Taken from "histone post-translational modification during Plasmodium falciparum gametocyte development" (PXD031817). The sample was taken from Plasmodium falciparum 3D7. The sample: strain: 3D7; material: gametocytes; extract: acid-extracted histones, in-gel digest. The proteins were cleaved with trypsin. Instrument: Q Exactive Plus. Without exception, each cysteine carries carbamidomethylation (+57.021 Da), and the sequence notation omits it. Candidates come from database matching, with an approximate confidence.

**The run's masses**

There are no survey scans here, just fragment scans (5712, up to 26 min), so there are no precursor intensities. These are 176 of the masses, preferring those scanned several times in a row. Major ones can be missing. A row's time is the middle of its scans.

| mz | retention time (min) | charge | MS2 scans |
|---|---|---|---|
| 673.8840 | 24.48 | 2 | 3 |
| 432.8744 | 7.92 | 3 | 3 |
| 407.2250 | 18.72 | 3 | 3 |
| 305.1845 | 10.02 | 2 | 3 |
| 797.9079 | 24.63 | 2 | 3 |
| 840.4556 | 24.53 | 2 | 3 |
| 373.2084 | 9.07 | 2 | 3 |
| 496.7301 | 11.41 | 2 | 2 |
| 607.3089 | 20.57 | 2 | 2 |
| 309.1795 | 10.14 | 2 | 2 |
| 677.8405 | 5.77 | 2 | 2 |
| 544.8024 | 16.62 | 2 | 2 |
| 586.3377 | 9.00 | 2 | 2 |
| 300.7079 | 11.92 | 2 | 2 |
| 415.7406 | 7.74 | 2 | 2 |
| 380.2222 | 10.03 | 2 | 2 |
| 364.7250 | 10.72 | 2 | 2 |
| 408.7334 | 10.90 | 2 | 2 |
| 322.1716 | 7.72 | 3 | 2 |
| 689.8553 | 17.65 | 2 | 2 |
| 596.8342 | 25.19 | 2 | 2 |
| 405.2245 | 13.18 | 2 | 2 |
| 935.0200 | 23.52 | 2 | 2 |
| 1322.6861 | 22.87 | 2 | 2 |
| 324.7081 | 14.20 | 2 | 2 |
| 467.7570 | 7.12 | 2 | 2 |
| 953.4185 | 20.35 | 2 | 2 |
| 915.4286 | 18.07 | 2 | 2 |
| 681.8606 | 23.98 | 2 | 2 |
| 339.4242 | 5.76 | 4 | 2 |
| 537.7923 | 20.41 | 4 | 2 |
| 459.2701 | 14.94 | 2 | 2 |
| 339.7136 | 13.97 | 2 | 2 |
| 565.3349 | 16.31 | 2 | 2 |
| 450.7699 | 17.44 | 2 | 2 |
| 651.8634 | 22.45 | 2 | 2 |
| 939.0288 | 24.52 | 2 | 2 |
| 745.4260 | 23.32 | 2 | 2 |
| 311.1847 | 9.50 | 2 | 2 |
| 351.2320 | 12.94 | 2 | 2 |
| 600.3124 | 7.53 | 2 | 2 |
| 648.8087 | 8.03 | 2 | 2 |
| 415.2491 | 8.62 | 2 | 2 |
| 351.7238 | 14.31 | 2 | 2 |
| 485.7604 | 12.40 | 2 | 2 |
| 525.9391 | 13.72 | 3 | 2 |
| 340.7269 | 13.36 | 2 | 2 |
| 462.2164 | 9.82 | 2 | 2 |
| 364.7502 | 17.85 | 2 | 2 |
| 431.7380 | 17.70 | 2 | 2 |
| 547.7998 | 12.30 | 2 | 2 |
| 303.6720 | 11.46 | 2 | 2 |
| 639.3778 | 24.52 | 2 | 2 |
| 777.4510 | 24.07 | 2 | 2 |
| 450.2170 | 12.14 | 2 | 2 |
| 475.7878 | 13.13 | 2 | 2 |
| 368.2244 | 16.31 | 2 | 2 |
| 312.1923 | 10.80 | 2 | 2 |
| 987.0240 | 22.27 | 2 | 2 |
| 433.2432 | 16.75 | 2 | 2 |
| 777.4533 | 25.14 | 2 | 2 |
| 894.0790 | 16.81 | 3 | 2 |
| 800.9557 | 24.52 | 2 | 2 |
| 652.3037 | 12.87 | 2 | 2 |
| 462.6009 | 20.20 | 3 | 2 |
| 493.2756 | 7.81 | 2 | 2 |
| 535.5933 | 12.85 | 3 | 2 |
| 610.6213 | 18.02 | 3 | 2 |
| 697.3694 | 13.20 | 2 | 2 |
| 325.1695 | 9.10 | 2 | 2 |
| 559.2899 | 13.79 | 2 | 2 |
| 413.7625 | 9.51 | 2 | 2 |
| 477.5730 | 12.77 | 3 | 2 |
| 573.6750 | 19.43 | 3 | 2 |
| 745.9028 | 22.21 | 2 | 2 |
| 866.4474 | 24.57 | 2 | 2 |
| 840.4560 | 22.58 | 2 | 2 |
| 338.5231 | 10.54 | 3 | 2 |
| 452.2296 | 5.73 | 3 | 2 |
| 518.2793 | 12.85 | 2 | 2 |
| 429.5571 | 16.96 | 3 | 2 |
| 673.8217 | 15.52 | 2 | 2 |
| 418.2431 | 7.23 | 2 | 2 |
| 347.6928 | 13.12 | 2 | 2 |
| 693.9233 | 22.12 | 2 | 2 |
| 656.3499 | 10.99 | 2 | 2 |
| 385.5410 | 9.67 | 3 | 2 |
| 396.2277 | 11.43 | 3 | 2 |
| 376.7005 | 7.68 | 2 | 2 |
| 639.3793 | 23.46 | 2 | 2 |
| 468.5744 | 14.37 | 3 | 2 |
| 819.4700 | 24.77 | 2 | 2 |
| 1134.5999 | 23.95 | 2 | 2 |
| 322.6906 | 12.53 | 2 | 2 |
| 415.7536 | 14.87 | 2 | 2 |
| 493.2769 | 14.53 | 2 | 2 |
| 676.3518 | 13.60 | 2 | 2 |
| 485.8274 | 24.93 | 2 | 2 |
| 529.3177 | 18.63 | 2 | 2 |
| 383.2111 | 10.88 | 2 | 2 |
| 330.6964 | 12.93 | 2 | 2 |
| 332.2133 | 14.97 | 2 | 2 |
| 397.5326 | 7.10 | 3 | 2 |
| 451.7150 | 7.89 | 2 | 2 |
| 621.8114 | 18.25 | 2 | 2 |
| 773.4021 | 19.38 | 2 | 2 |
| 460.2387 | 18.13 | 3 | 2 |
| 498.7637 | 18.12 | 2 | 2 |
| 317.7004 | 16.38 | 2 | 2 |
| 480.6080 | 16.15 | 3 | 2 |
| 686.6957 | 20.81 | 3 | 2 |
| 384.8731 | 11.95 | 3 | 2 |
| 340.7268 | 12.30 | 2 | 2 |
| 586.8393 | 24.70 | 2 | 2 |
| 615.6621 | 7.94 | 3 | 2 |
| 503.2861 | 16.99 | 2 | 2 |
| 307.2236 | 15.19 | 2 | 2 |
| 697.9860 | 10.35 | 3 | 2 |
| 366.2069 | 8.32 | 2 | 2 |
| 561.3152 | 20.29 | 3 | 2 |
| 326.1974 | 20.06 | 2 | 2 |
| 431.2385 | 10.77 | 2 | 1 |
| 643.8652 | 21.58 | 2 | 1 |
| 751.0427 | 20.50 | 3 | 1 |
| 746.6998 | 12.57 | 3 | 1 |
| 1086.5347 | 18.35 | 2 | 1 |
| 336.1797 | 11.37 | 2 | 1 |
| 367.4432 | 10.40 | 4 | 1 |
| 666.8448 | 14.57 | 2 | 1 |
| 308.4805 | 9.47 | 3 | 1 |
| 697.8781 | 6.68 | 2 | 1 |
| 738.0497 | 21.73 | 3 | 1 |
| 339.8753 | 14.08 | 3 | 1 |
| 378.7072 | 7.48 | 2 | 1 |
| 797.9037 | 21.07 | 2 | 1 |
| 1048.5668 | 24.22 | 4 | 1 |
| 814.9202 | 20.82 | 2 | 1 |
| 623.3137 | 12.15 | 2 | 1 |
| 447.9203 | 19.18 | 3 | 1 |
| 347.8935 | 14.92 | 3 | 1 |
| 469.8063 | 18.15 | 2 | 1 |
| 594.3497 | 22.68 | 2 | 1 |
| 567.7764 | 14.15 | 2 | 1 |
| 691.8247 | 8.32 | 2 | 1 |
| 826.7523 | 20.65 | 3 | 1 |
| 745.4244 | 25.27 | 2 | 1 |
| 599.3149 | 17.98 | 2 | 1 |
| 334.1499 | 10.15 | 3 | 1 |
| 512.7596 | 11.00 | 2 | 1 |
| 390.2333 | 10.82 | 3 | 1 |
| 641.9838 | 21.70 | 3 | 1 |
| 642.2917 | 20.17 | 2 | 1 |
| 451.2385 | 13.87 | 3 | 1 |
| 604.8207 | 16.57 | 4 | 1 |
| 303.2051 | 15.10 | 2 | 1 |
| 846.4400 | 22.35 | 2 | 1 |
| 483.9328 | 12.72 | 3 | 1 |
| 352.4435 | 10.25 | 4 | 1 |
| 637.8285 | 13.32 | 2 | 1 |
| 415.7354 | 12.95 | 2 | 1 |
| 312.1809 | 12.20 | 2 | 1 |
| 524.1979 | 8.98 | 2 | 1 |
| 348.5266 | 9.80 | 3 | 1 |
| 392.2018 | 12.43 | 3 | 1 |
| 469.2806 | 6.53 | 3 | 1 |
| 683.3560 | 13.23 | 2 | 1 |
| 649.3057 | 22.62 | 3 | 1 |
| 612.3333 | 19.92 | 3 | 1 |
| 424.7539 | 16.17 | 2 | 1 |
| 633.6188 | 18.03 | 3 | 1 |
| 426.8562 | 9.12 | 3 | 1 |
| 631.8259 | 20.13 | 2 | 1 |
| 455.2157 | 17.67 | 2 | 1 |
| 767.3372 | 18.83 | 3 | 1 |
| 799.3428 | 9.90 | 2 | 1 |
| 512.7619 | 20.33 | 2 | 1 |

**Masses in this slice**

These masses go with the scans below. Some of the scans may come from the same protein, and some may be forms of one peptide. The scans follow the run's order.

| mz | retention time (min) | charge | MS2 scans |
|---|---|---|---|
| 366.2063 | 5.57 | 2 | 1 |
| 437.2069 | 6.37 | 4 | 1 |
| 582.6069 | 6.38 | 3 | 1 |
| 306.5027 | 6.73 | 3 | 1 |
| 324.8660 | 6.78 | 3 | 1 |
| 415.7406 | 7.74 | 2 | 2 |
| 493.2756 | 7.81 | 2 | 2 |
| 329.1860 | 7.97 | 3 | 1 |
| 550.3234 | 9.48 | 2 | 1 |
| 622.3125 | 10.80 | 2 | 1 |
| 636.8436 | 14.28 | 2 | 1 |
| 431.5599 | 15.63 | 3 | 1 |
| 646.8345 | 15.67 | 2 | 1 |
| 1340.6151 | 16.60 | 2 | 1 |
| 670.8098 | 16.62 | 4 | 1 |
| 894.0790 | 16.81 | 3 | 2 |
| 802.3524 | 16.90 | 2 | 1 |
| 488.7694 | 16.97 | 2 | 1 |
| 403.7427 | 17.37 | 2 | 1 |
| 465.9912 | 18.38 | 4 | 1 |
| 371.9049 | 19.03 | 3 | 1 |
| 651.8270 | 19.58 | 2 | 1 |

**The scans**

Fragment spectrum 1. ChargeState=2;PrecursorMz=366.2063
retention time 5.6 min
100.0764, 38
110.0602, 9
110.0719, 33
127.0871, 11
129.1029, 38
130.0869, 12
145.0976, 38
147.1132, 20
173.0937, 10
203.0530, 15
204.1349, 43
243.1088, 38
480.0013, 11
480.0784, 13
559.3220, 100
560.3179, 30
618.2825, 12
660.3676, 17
Likeliest peptide: ATGNAIGK
Match confidence: probable
Other possibilities: nothing close
Ion assignments: y6 559.32, y2 204.13, int GNA 243.11, y1-H2O 129.10, a2 145.10, y1 147.11, y7 660.37, y1-NH3 130.09, b2 173.09

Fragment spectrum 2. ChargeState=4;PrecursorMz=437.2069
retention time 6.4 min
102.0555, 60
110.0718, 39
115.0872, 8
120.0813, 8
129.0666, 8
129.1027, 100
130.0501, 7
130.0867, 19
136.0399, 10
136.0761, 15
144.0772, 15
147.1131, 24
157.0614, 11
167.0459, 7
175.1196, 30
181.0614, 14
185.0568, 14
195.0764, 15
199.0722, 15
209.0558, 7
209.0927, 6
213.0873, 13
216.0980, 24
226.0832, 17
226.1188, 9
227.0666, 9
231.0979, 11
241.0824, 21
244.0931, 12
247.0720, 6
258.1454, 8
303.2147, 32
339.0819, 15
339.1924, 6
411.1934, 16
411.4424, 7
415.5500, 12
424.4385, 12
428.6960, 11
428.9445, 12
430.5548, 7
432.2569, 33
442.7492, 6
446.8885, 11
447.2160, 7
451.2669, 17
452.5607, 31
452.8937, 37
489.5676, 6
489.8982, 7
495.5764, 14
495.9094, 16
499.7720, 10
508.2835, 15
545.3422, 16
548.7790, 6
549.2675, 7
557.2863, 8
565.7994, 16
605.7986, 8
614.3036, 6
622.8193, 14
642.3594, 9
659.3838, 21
Likeliest peptide: NEEENDNNKNIEKR
Match confidence: confident
Other possibilities: nothing close
Ion assignments: E immonium 102.06, y3 432.26, y2 303.21, y1 175.12, a2 216.10, y5 659.38, y7++ 451.27, b2-H2O 226.08, y4 545.34, y9++ 565.80, y8++ 508.28, y10++ 622.82, b2 244.09, y10+++ 415.55, y8-NH3++ 499.77, y5-NH3 642.36, b2-NH3 227.07, y9-NH3++ 557.29, y8+++ 339.19, y10-NH3++ 614.30, y7-NH3++ 442.75

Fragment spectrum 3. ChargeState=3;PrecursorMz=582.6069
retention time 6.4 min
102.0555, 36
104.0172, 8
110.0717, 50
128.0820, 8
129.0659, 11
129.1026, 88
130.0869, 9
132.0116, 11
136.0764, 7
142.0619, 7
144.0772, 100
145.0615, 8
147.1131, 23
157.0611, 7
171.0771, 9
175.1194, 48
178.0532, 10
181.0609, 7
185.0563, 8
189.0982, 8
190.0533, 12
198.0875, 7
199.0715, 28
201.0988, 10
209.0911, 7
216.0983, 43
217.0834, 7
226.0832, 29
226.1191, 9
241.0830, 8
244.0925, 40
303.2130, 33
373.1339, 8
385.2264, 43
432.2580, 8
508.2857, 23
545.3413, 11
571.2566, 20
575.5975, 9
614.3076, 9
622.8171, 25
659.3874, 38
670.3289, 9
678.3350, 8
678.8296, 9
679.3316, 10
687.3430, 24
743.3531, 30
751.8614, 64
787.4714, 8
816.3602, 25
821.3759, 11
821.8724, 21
The same neutral mass as scan 2, in a different charge state and at about the same time. The peaks in common include that scan's b2, y1, y2, y3, y4, y5, y8++ and y10++.
Likeliest peptide: NEEENDNNKNIEKR
Match confidence: confident
Other possibilities: nothing close
Ion assignments: y12++ 751.86, y1 175.12, a2 216.10, b2 244.09, y5 659.39, E immonium 102.06, y2 303.21, y12-NH3++ 743.35, b2-H2O 226.08, y10++ 622.82, y11++ 687.34, y8++ 508.29, y4 545.34, y11-NH3++ isotope 679.33, y11-NH3++ 678.83, y10-NH3++ 614.31, b3 373.13, y11-H2O++ 678.34, y3 432.26, y6 787.47

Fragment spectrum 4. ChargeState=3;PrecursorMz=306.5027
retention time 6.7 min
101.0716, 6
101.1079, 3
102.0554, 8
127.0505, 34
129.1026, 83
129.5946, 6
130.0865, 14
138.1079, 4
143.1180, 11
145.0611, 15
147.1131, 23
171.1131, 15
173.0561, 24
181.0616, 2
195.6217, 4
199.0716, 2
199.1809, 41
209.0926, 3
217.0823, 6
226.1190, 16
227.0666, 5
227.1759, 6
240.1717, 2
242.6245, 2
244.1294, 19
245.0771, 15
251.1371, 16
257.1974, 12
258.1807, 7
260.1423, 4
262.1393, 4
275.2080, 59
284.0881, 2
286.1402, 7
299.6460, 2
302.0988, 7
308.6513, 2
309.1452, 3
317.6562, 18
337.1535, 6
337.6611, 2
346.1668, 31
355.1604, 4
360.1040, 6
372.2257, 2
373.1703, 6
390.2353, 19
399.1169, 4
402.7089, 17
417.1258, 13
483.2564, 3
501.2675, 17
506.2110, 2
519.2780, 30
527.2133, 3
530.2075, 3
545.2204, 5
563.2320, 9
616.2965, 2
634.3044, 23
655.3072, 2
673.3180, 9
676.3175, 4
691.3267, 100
Likeliest peptide: ILGDEDKK
Match confidence: confident
Other possibilities: nothing close
Ion assignments: y6 691.33, y1-H2O 129.10, y2 275.21, a2 199.18, y6++ 346.17, y4 519.28, int GD 173.06, y5 634.30, y1 147.11, int DK 244.13, y3 390.24, y5++ 317.66, y7++ 402.71, y4-H2O 501.27, y4-H2O++ 251.14, int DE 245.08, int GD-CO 145.06, int LG 171.11, y1-NH3 130.09, int GDED 417.13, y2-H2O 257.20, int LG-CO 143.12, y6-H2O 673.32, E immonium 102.06, int GDE 302.10, y2-NH3 258.18, int LGD 286.14, y2-NH3++ 129.59, int DED 360.10, int DE-CO 217.08, b2 227.18, int EDK 373.17, int DE-H2O 227.07, y4++ 260.14, y3++ 195.62, int EDK-H2O 355.16, y2++ 138.11, y5-NH3++ 309.15, K immonium 101.11, int GDE-H2O 284.09, y5-H2O 616.30, y3-H2O 372.23, y5-H2O++ 308.65

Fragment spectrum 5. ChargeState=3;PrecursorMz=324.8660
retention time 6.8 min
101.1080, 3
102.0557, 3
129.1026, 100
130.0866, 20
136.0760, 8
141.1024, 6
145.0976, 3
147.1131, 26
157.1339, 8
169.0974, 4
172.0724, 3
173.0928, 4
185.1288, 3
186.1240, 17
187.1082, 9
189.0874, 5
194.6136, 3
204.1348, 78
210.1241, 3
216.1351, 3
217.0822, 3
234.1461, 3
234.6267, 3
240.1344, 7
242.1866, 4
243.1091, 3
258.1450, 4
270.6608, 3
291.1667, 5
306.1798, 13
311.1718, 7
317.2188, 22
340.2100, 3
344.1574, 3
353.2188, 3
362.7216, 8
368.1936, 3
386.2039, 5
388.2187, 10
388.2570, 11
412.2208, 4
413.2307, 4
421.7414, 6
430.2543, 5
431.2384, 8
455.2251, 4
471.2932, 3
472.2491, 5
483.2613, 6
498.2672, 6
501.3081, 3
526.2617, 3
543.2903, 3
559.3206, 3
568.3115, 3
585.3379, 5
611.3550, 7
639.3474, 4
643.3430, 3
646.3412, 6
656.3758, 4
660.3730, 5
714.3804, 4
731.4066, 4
Relative to scan 1, this peptide measures about 241.18 Da heavier. The peaks in common include scan 1's y1, y2, y6 and y7.
Likeliest peptide: IKATGNAIGK
Match confidence: confident
Other possibilities: nothing close
Ion assignments: y1-H2O 129.10, y2 204.13, y1 147.11, y3 317.22, y1-NH3 130.09, y2-H2O 186.12, y4 388.26, y2-NH3 187.11, int AI-CO 157.13, y9-NH3++ 421.74, y7 660.37, b6 585.34, y9++ 430.25, b7 656.38, y8 731.41, b2 242.19, int AT 173.09, y8-NH3 714.38, b7-NH3 639.35, b6-NH3 568.31, int ATGN 344.16, K immonium 101.11, b5 471.29, int AT-CO 145.10, y7-NH3 643.34, int GNA 243.11, y6 559.32, int GN 172.07, int AI 185.13

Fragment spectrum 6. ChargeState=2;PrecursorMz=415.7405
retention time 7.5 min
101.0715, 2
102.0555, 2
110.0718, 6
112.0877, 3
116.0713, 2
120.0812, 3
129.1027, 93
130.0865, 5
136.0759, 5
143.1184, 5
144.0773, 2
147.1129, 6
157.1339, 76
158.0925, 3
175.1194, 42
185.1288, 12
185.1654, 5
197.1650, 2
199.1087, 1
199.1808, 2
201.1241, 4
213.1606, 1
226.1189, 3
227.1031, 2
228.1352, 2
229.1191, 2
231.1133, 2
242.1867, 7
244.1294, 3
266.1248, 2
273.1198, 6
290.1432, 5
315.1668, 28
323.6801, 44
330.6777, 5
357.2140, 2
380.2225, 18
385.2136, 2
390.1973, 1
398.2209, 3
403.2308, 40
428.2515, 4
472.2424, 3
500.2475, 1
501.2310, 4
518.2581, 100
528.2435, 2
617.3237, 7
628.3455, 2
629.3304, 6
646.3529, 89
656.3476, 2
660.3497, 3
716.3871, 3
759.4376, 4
Likeliest peptide: ALKDIDR
Match confidence: confident
Other possibilities: nothing close
Ion assignments: y4 518.26, y5 646.35, a2 157.13, y5++ 323.68, y1 175.12, y3 403.23, y5-NH3++ 315.17, y6++ 380.22, b2 185.13, int LK 242.19, y5-NH3 629.33, y2-NH3 273.12, y2 290.14, y6 759.44, b4 428.25, int DI-CO 201.12, y4-NH3 501.23, R-NH3 immonium 112.09, y1-NH3 158.09, int KD 244.13, int KDID 472.24, y5-H2O 628.35, int DI 229.12, int LKD 357.21, y4-H2O 500.25

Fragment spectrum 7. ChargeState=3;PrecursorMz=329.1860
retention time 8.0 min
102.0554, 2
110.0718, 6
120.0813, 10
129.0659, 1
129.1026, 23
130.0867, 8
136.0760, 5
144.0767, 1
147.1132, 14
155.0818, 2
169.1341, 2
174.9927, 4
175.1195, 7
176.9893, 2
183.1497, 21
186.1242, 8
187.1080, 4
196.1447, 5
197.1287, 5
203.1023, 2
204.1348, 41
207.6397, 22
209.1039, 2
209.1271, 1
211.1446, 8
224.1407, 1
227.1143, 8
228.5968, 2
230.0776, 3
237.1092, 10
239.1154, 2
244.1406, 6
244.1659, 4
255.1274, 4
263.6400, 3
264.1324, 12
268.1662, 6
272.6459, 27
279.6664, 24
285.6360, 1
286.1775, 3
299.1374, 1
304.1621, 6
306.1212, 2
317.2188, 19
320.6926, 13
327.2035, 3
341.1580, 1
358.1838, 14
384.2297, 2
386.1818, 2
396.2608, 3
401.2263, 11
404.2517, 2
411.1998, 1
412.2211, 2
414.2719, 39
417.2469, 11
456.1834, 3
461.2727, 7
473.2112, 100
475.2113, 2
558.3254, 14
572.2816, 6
Likeliest peptide: SRNDVPLGK
Match confidence: confident
Other possibilities: nothing close
Ion assignments: b4 473.21, y2 204.13, y4 414.27, y1-H2O 129.10, y4++ 207.64, int PL-CO 183.15, y3 317.22, b3 358.18, y1 147.11, b4++ 237.11, y1-NH3 130.09, y2-H2O 186.12, int PL 211.14, b2-NH3 227.11, b2 244.14, b5 572.28, int PLG 268.17, int VP 197.13, y2-NH3 187.11, y4-H2O 396.26, b4-NH3 456.18, int ND 230.08, int VP-CO 169.13, int RND 386.18, b4-NH3++ 228.60, b3-NH3 341.16

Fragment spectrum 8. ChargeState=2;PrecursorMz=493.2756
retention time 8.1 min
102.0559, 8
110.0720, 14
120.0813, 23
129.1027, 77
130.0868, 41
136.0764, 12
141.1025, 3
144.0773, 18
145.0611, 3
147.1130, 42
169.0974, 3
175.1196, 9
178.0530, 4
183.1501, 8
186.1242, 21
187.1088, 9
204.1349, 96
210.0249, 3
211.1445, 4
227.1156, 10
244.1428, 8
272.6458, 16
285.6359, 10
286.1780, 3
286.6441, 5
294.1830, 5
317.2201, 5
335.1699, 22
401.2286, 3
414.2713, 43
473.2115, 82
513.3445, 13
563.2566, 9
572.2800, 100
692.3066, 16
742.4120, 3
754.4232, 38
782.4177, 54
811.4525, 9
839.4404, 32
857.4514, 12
The same neutral mass as scan 7, at another charge and at about the same time. The peaks in common include scan 7's b2, b4, b5, y1, y2, y3 and y4.
Likeliest peptide: SRNDVPLGK
Match confidence: confident
Other possibilities: nothing close
Ion assignments: b5 572.28, y2 204.13, b4 473.21, y1-H2O 129.10, b7 782.42, y4 414.27, y1 147.11, y1-NH3 130.09, a7 754.42, b8 839.44, b6++ 335.17, y2-H2O 186.12, y5 513.34, b2-NH3 227.12, y2-NH3 187.11, int PL-CO 183.15, b2 244.14, b5++ 286.64, y3 317.22, int PL 211.14, y7 742.41

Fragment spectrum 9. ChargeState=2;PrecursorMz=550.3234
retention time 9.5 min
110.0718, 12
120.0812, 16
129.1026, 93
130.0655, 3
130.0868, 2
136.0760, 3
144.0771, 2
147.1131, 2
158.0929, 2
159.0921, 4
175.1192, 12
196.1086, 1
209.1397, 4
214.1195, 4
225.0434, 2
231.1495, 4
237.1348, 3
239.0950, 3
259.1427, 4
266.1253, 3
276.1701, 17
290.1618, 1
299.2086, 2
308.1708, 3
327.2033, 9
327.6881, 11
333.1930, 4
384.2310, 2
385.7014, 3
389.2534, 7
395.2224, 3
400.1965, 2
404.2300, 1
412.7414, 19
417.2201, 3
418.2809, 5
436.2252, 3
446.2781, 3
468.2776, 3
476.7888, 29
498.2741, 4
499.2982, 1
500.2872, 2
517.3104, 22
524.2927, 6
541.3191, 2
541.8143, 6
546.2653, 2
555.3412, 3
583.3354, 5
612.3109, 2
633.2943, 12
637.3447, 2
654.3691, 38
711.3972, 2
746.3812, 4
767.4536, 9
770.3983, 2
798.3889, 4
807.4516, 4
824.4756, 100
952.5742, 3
Likeliest peptide: FKGLHQITR
Match confidence: confident
Other possibilities: nothing close
Ion assignments: b7 824.48, y5 654.37, y8++ 476.79, y4 517.31, b7++ 412.74, b2 276.17, F immonium 120.08, H immonium 110.07, y1 175.12, y5++ 327.69, y6 767.45, y3 389.25, p-NH3++ 541.81, b5 583.34, a4 418.28, b3 333.19, b2-NH3 259.14, b7-NH3 807.45, int GLH 308.17, y8 952.57, a5 555.34, int HQ 266.13, y8-NH3++ 468.28, b4 446.28, p-H2O++ 541.32, int KGL 299.21, y1-NH3 158.09, b6 711.40, y6++ 384.23, y5-NH3 637.34, y4-NH3 500.29, b7-NH3++ 404.23, y4-H2O 499.30

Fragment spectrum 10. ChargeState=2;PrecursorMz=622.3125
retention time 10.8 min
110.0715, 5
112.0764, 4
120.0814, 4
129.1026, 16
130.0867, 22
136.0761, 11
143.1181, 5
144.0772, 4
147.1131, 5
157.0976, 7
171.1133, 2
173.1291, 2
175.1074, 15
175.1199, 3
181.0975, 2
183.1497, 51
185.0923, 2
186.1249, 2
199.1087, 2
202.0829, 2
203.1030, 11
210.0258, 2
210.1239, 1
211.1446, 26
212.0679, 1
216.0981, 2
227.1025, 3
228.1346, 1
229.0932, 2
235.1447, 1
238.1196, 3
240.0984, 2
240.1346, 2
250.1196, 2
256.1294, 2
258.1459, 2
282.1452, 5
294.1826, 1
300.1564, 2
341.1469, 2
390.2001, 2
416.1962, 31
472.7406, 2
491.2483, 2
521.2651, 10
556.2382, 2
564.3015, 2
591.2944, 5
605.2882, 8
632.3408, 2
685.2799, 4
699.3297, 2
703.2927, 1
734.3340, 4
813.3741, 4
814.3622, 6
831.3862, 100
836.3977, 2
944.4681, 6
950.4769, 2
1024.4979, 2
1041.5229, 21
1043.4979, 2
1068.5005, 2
Likeliest peptide: TTPLPENTNEK
Match confidence: confident
Other possibilities: nothing close
Ion assignments: y7 831.39, int PL-CO 183.15, y7++ 416.20, int PL 211.14, y1-NH3 130.09, y9 1041.52, y1-H2O 129.10, a2 175.11, b2 203.10, y9++ 521.27, y5 605.29, y7-NH3 814.36, y8 944.47, y1 147.11, b3-H2O 282.15, y7-H2O 813.37, int PENTNE 685.28, y6 734.33, int PE 227.10, y3 390.20, y2-H2O 258.15, int TP-CO 171.11, int PEN 341.15, b2-H2O 185.09, y9-NH3 1024.50, y8++ 472.74, y4 491.25, b3 300.16, int TP 199.11, int TP-H2O 181.10, int PENTN 556.24, int NT 216.10

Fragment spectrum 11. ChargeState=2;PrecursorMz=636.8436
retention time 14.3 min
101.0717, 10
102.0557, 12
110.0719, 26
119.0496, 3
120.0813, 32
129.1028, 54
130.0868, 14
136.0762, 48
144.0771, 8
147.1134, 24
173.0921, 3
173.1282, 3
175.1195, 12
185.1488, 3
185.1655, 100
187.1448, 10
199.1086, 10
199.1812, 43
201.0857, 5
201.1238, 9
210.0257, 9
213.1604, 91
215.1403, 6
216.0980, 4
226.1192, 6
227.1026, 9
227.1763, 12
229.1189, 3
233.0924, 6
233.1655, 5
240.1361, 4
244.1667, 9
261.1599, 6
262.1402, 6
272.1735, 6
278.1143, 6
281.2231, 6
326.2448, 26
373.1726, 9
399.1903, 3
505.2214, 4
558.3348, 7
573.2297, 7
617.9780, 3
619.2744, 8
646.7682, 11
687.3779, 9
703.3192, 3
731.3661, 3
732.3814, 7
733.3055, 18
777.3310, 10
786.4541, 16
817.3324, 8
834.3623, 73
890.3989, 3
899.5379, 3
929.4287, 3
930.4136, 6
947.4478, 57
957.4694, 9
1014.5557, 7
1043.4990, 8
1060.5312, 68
Likeliest peptide: VIIITNNNEDK
Match confidence: confident
Other possibilities: nothing close
Ion assignments: a2 185.17, b2 213.16, y7 834.36, y9 1060.53, y8 947.45, y1-H2O 129.10, int II-CO 199.18, b3 326.24, y1 147.11, y1-NH3 130.09, E immonium 102.06, int II 227.18, int IT-CO 187.14, y3-H2O 373.17, y9-NH3 1043.50, y7-NH3 817.33, y5 619.27, int IT 215.14, y2 262.14, y8-NH3 930.41, int TN 216.10, y8-H2O 929.43

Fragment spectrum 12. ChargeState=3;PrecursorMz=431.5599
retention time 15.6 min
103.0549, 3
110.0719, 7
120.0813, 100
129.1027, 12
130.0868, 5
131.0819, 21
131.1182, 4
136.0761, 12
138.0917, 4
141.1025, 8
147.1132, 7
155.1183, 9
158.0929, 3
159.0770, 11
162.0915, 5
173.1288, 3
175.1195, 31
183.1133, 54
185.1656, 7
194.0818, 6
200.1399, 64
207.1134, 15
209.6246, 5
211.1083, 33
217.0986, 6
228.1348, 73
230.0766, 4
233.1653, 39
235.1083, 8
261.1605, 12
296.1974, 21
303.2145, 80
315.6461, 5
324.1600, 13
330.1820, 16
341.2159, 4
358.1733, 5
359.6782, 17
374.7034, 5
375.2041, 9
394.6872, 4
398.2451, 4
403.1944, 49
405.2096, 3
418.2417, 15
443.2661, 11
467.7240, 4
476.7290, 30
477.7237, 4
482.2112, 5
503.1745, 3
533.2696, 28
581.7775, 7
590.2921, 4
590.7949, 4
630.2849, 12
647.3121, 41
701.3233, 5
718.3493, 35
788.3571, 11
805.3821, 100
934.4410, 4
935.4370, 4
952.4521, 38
Likeliest peptide: LNLFSANDDKR
Match confidence: confident
Other possibilities: nothing close
Ion assignments: F immonium 120.08, y7 805.38, y2 303.21, b2 228.13, a2 200.14, y7++ 403.19, y5 647.31, int LF-CO 233.17, y8 952.45, y6 718.35, b2-NH3 211.11, y1 175.12, y8++ 476.73, y4 533.27, int SA-CO 131.08, y6++ 359.68, int FS-CO 207.11, y3 418.24, y5++ 324.16, y5-NH3 630.28, int LF 261.16, y7-NH3 788.36, int SA 159.08, int NLF 375.20, int FS 235.11, y10-NH3++ 581.78, int FS-H2O 217.10, y5-NH3++ 315.65, y3++ 209.62, y6-NH3 701.32, y8-H2O++ 467.72, b3 341.22, int ND 230.08, y8-H2O isotope 935.44, y10++ isotope 590.79, y8-H2O 934.44, y10++ 590.29, y1-NH3 158.09

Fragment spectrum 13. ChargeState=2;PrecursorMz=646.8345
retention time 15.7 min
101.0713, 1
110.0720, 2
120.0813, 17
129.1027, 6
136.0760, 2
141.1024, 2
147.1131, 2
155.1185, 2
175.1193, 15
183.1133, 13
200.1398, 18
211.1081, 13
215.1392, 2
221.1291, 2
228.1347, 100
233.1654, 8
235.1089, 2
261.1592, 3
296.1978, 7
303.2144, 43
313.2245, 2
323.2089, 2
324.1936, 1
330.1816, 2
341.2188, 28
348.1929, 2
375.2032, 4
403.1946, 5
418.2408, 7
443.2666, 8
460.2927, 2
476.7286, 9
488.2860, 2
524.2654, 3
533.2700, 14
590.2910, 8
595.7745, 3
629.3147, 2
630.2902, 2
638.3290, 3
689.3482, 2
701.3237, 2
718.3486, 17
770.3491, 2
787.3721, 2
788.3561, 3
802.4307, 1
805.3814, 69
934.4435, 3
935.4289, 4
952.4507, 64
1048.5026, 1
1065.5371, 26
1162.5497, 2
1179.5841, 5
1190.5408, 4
Same neutral mass as scan 12, at another charge and at about the same time. Recurring here: that scan's y3, y4, y6, y7, y7++, y8, y8++ and y10++.
Likeliest peptide: LNLFSANDDKR
Match confidence: confident
Other possibilities: nothing close
Ion assignments: b2 228.13, y7 805.38, y8 952.45, y2 303.21, b3 341.22, y9 1065.54, a2 200.14, y6 718.35, F immonium 120.08, y1 175.12, y4 533.27, b2-NH3 211.11, y8++ 476.73, y10++ 590.29, int LF-CO 233.17, y3 418.24, y7++ 403.19, y10 1179.58, int NLF 375.20, y8-NH3 935.43, y7-NH3 788.36, int LF 261.16, y8-H2O 934.44, y9-H2O++ 524.27, int LFS-H2O 330.18, a4 460.29, y7-H2O 787.37, y5-NH3 630.29, a3 313.22, b4 488.29, int FS 235.11, y10-NH3 1162.55, b3-H2O 323.21, int LFS 348.19, y6-NH3 701.32, y9-NH3 1048.50, b3-NH3 324.19

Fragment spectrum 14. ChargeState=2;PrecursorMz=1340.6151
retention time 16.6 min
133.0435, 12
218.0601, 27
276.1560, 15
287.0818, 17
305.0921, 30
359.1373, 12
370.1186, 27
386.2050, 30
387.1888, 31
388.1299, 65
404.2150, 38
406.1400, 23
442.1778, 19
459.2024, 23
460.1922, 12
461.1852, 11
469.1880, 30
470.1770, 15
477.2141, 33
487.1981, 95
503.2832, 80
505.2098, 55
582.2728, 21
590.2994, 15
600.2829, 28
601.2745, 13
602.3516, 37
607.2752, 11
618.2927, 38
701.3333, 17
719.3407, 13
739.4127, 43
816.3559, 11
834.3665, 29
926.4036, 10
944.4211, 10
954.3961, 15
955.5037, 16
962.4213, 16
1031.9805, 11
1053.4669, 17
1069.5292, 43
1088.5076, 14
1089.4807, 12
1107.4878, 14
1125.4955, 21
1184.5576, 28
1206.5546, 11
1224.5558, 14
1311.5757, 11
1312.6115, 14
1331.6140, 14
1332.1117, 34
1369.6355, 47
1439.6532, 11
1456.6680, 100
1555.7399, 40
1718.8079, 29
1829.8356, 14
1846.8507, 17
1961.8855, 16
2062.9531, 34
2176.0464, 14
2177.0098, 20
Likeliest peptide: CGSTVITDQYVSGQDNSEHVVQEK
Match confidence: confident
Other possibilities: nothing close
Ion assignments: y13 1456.67, b5-H2O 487.20, y4 503.28, b4-H2O 388.13, b5 505.21, y12 1369.64, y6 739.41, y9 1069.53, y14 1555.74, y3 404.22, b6 618.29, y5 602.35, y18 2062.95, p-NH3++ 1332.11, a5 477.21, y3-NH3 387.19, b3 305.09, y3-H2O 386.21, b8 834.37, y15 1718.81, b6-H2O 600.28, y10 1184.56, b2 218.06, b4 406.14, b10 1125.50, y16 1846.85, b3-H2O 287.08, b7-H2O 701.33, b9 962.42, y17 1961.89, y2 276.16, a6 590.30, b11 1224.56, y11 1312.61, b10-H2O 1107.49, y16-NH3 1829.84, p-H2O++ 1331.61, y19++ 1088.51, b7 719.34, b20++ 1089.48, a1 133.04, b8-H2O 816.36, y18++ 1031.98, y13-NH3 1439.65, b11-H2O 1206.55, b9-H2O 944.42

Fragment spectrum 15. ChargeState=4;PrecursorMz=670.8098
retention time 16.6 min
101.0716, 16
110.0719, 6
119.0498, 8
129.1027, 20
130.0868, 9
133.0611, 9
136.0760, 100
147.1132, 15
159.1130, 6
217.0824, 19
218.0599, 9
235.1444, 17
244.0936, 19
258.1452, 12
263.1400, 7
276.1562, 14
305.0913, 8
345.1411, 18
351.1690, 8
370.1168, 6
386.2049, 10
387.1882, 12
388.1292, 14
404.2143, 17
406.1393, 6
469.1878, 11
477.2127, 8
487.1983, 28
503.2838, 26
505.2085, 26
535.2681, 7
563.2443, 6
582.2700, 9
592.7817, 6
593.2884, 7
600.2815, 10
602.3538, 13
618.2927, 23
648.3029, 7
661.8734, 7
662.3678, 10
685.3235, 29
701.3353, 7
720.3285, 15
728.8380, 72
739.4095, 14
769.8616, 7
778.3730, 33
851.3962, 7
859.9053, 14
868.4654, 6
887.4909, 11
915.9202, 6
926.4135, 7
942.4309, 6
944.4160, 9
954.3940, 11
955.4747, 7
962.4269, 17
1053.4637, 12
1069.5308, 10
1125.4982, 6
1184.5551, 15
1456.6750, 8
The same neutral mass as scan 14, at another charge and at about the same time. Recurring here: scan 14's y2, y3, y4, y5, y6, y9, y10 and y13.
Likeliest peptide: CGSTVITDQYVSGQDNSEHVVQEK
Match confidence: confident
Other possibilities: nothing close
Ion assignments: Y immonium 136.08, y13++ 728.84, y14++ 778.37, y12++ 685.32, b5-H2O 487.20, b5 505.21, y4 503.28, b6 618.29, y1-H2O 129.10, int DQ 244.09, int TD 217.08, int TDQ 345.14, b9 962.43, int YV-CO 235.14, y3 404.21, Q immonium 101.07, y1 147.11, y13-NH3++ 720.33, y10 1184.56, y6 739.41, b4-H2O 388.13, y15++ 859.91, y2 276.16, y5 602.35, y3-NH3 387.19, y2-H2O 258.15, y3-H2O 386.20, b6-H2O 600.28, y9 1069.53, b9-H2O 944.42, y1-NH3 130.09, b2 218.06, a5 477.21, b3 305.09, y13 1456.68, y11-NH3++ 648.30, y14-NH3++ 769.86, y9++ 535.27, y15-NH3++ 851.40, b7-H2O 701.34, y10++ isotope 593.29, int YV 263.14, H immonium 110.07, y10++ 592.78, b10 1125.50, b4 406.14

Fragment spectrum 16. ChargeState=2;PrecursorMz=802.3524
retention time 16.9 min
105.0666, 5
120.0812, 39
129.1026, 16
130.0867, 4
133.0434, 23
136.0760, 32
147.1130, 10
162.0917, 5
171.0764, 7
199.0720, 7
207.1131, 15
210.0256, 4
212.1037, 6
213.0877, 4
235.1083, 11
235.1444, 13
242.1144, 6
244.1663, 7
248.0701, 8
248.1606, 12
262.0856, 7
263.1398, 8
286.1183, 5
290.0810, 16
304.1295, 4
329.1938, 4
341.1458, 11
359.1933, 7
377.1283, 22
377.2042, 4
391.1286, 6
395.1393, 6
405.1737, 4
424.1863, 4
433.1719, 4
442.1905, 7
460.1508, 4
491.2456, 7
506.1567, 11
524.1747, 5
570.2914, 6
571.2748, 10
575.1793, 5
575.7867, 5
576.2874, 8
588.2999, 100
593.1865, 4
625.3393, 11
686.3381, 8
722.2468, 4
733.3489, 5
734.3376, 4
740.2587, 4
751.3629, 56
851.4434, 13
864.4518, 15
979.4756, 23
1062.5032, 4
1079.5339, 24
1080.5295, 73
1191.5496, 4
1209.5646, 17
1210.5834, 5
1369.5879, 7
Likeliest peptide: FSCETDIYPNETK
Match confidence: confident
Other possibilities: nothing close
Ion assignments: y5 588.30, y9 1080.53, y6 751.36, F immonium 120.08, Y immonium 136.08, y8 979.48, C(cam) immonium 133.04, b3-H2O 377.13, y10 1209.56, int CE 290.08, y1-H2O 129.10, a2 207.11, y7 864.45, y2 248.16, int CETD 506.16, int PNE 341.15, b2 235.11, y5-NH3 571.27, y1 147.11, int SC 248.07, int CE-CO 262.09, int PNET 442.19, y4 491.25, y11 1369.59, y3-H2O 359.19, int CET 391.13, b3 395.14, y5-H2O 570.29, int PN 212.10, y6-H2O 733.35, y10-H2O 1191.55, y3 377.20, y9-H2O 1062.50, b6 740.26, b6-H2O 722.25, y1-NH3 130.09, y6-NH3 734.34
Probably co-isolated: YVTSAPMPEPQAPGR (2+), giving b2 263.14, y3 329.19, y6 625.34, y8 851.44, y10 1079.53

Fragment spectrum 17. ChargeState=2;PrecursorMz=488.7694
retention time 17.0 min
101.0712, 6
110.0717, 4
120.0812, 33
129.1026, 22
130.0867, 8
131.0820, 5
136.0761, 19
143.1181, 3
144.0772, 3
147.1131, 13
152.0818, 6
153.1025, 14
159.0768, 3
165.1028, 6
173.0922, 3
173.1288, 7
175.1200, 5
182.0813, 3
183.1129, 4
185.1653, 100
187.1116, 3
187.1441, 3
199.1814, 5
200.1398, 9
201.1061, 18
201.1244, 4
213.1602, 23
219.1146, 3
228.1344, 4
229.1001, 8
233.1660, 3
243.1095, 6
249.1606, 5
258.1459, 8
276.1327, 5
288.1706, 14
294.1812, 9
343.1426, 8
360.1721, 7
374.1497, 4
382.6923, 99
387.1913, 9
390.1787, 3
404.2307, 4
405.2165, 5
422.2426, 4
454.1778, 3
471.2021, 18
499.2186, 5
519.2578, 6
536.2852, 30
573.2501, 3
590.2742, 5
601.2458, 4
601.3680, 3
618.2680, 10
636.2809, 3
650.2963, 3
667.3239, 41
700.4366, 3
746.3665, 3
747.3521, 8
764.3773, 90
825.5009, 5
Likeliest peptide: VLPMNQFK
Match confidence: confident
Other possibilities: nothing close
Ion assignments: a2 185.17, y6++ 382.69, y6 764.38, y5 667.32, F immonium 120.08, y4 536.29, b2 213.16, y1-H2O 129.10, int PM-CO 201.11, int PMNQ 471.20, y1 147.11, int PMNQF 618.27, y2 294.18, int PM 229.10, int PMN 343.14, y6-NH3 747.35, y1-NH3 130.09, int NQ 243.11, y4-NH3 519.26, Q immonium 101.07, y3-NH3 405.22, int QF 276.13, y3 422.24, int MNQ 374.15, y3-H2O 404.23, y5-NH3 650.30, int NQF 390.18

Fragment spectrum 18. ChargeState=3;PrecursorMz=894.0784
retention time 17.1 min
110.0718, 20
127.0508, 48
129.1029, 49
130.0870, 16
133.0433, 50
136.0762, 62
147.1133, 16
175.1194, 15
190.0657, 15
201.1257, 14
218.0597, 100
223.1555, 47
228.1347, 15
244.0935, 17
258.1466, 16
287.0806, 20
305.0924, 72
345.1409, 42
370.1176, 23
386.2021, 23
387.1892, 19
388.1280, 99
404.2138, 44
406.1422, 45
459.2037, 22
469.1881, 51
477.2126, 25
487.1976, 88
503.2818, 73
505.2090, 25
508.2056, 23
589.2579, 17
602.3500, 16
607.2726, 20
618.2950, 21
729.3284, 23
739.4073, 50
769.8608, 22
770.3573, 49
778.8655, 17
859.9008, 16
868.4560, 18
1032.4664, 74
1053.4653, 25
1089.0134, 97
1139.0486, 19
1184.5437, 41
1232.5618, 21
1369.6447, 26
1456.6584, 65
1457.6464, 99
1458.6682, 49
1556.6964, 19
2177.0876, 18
Same neutral mass as scan 14, in a different charge state and at about the same time. Shared peaks include scan 14's b6, y3, y4, y5, y6, y10, y12 and y13.
Likeliest peptide: CGSTVITDQYVSGQDNSEHVVQEK
Match confidence: confident
Other possibilities: nothing close
Ion assignments: b2 218.06, b4-H2O 388.13, b5-H2O 487.20, y4 503.28, b3 305.09, y13 1456.66, Y immonium 136.08, y6 739.41, a1 133.04, y1-H2O 129.10, b4 406.14, y3 404.21, int TDQ 345.14, y10 1184.54, y12 1369.64, a5 477.21, b5 505.21, y3-H2O 386.20, int TDQY 508.21, y14-NH3++ 769.86, b6 618.30, H immonium 110.07, b3-H2O 287.08, y3-NH3 387.19, y7 868.46, int DQ 244.09, y1 147.11, y1-NH3 130.09, y15++ 859.90, y2-H2O 258.15, y5 602.35, a2 190.07, int VQ 228.13, int TV 201.13

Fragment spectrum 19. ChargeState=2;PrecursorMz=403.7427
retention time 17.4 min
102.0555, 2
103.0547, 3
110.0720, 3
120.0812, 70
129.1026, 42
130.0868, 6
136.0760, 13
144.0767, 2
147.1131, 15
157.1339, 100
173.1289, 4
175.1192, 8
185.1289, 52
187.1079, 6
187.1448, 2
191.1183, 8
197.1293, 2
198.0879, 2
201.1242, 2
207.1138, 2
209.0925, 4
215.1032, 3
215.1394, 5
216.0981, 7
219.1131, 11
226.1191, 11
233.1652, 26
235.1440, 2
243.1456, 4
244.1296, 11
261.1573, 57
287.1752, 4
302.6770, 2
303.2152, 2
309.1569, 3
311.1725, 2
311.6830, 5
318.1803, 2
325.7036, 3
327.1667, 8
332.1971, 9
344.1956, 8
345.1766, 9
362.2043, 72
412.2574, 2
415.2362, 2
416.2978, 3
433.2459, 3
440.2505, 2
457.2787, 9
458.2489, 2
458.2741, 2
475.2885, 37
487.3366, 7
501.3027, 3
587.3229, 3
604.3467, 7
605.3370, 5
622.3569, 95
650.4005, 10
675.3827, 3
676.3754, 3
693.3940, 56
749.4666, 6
Likeliest peptide: LAFLTNK
Match confidence: confident
Other possibilities: nothing close
Ion assignments: a2 157.13, y5 622.36, y3 362.20, F immonium 120.08, y2 261.16, y6 693.39, b2 185.13, y1-H2O 129.10, y4 475.29, y1 147.11, int AF 219.11, y2-NH3 244.13, y3-NH3 345.18, b3 332.20, y4-H2O 457.28, y3-H2O 344.20, int AF-CO 191.12, int TN 216.10, y5-H2O 604.35, y1-NH3 130.09, y5-NH3 605.34, int LT 215.14, y5++ 311.68, y2-H2O 243.15, y6-H2O 675.38, int AFLT 433.25, int LT-H2O 197.13, int LT-CO 187.14, int TN-H2O 198.09, y5-H2O++ 302.68

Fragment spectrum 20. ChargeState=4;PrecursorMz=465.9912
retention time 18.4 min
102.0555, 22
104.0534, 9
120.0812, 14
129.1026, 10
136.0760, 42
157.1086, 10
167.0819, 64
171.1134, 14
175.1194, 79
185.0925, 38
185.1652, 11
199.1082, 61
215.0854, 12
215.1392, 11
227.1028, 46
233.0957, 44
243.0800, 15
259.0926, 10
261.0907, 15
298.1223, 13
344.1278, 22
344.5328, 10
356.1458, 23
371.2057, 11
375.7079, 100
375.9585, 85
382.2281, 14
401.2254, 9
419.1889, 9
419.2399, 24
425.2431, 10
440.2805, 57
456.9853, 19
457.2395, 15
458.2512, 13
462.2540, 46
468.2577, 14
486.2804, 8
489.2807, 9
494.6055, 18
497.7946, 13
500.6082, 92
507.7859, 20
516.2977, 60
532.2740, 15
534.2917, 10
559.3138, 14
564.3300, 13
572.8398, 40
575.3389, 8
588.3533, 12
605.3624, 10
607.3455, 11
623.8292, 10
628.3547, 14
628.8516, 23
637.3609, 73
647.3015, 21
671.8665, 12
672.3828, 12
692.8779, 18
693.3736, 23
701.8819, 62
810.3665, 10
Likeliest peptide: EMTPEEIVNSRPFRR
Match confidence: confident
Other possibilities: nothing close
Ion assignments: y12++++ 375.71, y12+++ 500.61, y12++++ isotope 375.96, y1 175.12, y10++ 637.36, y11++ 701.88, int TP 199.11, y8++ 516.30, int PE 227.10, a2 233.10, y9++ 572.84, int PEE 356.15, y10-NH3++ 628.85, y11-NH3++ 693.37, a1 102.06, b3-H2O 344.13, y8-NH3++ 507.79, y11-H2O++ 692.88, b2-H2O 243.08, b2 261.09, y10-H2O++ 628.35, int TP-CO 171.11, y9+++ 382.23, F immonium 120.08, y11+++ 468.26, y7-NH3++ 458.25, y9-NH3++ 564.33, y8+++ 344.53, y10+++ 425.24, y13+++ 534.29, y1-H2O 157.11, int EE 259.09, y6-NH3++ 401.23, M immonium 104.05, y4 575.34

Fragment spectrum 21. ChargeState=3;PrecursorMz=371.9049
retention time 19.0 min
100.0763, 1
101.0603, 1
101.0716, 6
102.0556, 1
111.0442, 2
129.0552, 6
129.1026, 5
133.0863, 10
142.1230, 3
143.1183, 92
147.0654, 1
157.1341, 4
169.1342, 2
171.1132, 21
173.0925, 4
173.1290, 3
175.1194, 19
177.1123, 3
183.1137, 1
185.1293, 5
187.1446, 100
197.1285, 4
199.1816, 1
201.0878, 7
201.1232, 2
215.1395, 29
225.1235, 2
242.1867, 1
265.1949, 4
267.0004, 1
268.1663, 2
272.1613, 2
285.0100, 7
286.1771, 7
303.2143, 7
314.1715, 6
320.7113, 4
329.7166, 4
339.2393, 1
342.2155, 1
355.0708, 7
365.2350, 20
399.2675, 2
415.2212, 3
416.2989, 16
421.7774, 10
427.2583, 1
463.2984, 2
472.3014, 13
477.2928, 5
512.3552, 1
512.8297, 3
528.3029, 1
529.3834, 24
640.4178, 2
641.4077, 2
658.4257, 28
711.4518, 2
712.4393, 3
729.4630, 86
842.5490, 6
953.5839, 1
Likeliest peptide: AVTLAEIIKR
Match confidence: confident
Other possibilities: nothing close
Ion assignments: int TL-CO 187.14, a2 143.12, y6 729.46, int TL 215.14, y5 658.43, y4 529.38, b2 171.11, y6++ 365.24, y1 175.12, y3 416.30, y8++ 472.30, y7++ 421.78, y2 303.21, int AE 201.09, int TLA 286.18, y7 842.55, int LAE 314.17, int LA 185.13, int LA-CO 157.13, int TL-H2O 197.13, y5-H2O++ 320.71, y4++ 265.19, int AE-CO 173.09, y5++ 329.72, int TLAE 415.22, y6-NH3 712.44, y9-H2O++ 512.83, int VT-CO 173.13, int VT 201.12, y5-H2O 640.42, y6-H2O 711.45, y8-H2O++ 463.30, int TLA-H2O 268.17, b3 272.16, int IK 242.19, int LAEI 427.26, y4-NH3 512.36, E immonium 102.06, int VT-H2O 183.11

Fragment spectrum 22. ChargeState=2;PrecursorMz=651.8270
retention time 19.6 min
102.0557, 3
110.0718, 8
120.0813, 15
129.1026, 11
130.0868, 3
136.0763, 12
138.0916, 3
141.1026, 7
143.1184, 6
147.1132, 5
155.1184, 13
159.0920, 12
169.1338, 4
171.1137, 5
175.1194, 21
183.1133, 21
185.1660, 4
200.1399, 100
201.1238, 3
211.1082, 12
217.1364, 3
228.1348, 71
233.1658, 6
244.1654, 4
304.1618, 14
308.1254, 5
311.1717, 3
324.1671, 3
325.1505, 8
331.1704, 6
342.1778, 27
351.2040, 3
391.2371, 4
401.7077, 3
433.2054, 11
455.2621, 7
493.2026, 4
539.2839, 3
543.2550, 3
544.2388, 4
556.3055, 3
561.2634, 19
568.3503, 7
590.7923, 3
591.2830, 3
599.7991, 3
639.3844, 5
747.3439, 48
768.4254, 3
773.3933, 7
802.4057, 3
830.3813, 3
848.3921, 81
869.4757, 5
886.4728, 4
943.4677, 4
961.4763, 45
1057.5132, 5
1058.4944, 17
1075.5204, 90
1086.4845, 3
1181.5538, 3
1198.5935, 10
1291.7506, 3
Likeliest peptide: NLNLTWQEER
Match confidence: confident
Other possibilities: nothing close
Ion assignments: a2 200.14, y8 1075.52, y6 848.39, b2 228.13, y5 747.34, y7 961.48, b3 342.18, y1 175.12, y4 561.26, y8-NH3 1058.49, y2 304.16, b2-NH3 211.11, W immonium 159.09, y3 433.21, b3-NH3 325.15, b4 455.26, y8-H2O 1057.51, y4-NH3 544.24, y7-H2O 943.47, b5 556.31, y6-H2O 830.38, b5-NH3 539.28, b3-H2O 324.17, E immonium 102.06, y4-H2O 543.26
Probably co-isolated: VAPEEHPVLLTEAPLNPK (3+), giving y1 147.11, b2 171.11, y2 244.17, y5 568.35, y6 639.38, y7 768.43, y8 869.48

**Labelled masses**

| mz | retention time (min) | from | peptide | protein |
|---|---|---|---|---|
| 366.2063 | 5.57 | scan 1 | ATGNAIGK | ALBA1 |
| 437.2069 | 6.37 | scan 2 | NEEENDNNKNIEKR | LCCL domain-containing protein (Q8IK83) |
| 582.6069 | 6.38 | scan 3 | NEEENDNNKNIEKR | LCCL domain-containing protein (Q8IK83) |
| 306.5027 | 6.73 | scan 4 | ILGDEDKK | ALBA1 |
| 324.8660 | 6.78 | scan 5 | IKATGNAIGK | ALBA1 |
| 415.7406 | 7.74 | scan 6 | ALKDIDR | Early transcribed membrane protein 10.3 (Q8IJM9) |
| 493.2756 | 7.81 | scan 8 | SRNDVPLGK | LCCL domain-containing protein (Q8IK83) |
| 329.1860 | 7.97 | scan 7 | SRNDVPLGK | LCCL domain-containing protein (Q8IK83) |
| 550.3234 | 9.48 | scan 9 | FKGLHQITR | ALBA1 |
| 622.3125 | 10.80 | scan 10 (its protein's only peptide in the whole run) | TTPLPENTNEK | Tetratricopeptide repeat protein, putative (Q8I5Y9) (rests on one peptide) |
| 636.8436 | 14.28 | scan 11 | VIIITNNNEDK | LCCL domain-containing protein (Q8IK83) |
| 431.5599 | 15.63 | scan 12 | LNLFSANDDKR | Early transcribed membrane protein 10.3 (Q8IJM9) |
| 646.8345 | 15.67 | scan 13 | LNLFSANDDKR | Early transcribed membrane protein 10.3 (Q8IJM9) |
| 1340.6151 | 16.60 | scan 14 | CGSTVITDQYVSGQDNSEHVVQEK | ALBA1 |
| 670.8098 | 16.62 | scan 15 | CGSTVITDQYVSGQDNSEHVVQEK | ALBA1 |
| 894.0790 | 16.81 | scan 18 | CGSTVITDQYVSGQDNSEHVVQEK | ALBA1 |
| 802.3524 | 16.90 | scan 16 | FSCETDIYPNETK | LCCL domain-containing protein (Q8IK83) |
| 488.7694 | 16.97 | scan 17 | VLPMNQFK | LCCL domain-containing protein (Q8IK83) |
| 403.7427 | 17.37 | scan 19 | LAFLTNK | LCCL domain-containing protein (Q8IK83) |
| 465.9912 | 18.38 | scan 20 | EMTPEEIVNSRPFRR | ALBA1 |
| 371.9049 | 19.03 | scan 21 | AVTLAEIIKR | ALBA1 |
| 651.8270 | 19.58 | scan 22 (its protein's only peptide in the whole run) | NLNLTWQEER | Early transcribed membrane protein 8 (C0H4Z2) (rests on one peptide) |

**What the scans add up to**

- Scans 1, 4, 5, 9, 14, 15, 18, 20 and 21: 7 peptides of DNA/RNA-binding protein ALBA1 (ALBA1, Q8IAX8). These scans cover residues 31-38, 42-61, 63-95 and 127-141 of its 248 residues.
- Scans 2, 3, 7, 8, 11, 16, 17 and 19: 6 peptides of LCCL domain-containing protein (PF3D7_1475500, Q8IK83). These scans cover residues 1356-1362, 1373-1386, 1408-1418, 1425-1433, 1485-1497 and 1593-1600 of its 1620 residues.
- Scans 6, 12 and 13: 2 peptides of Early transcribed membrane protein 10.3 (PF3D7_1016900, Q8IJM9). These scans cover residues 25-42 of its 108 residues.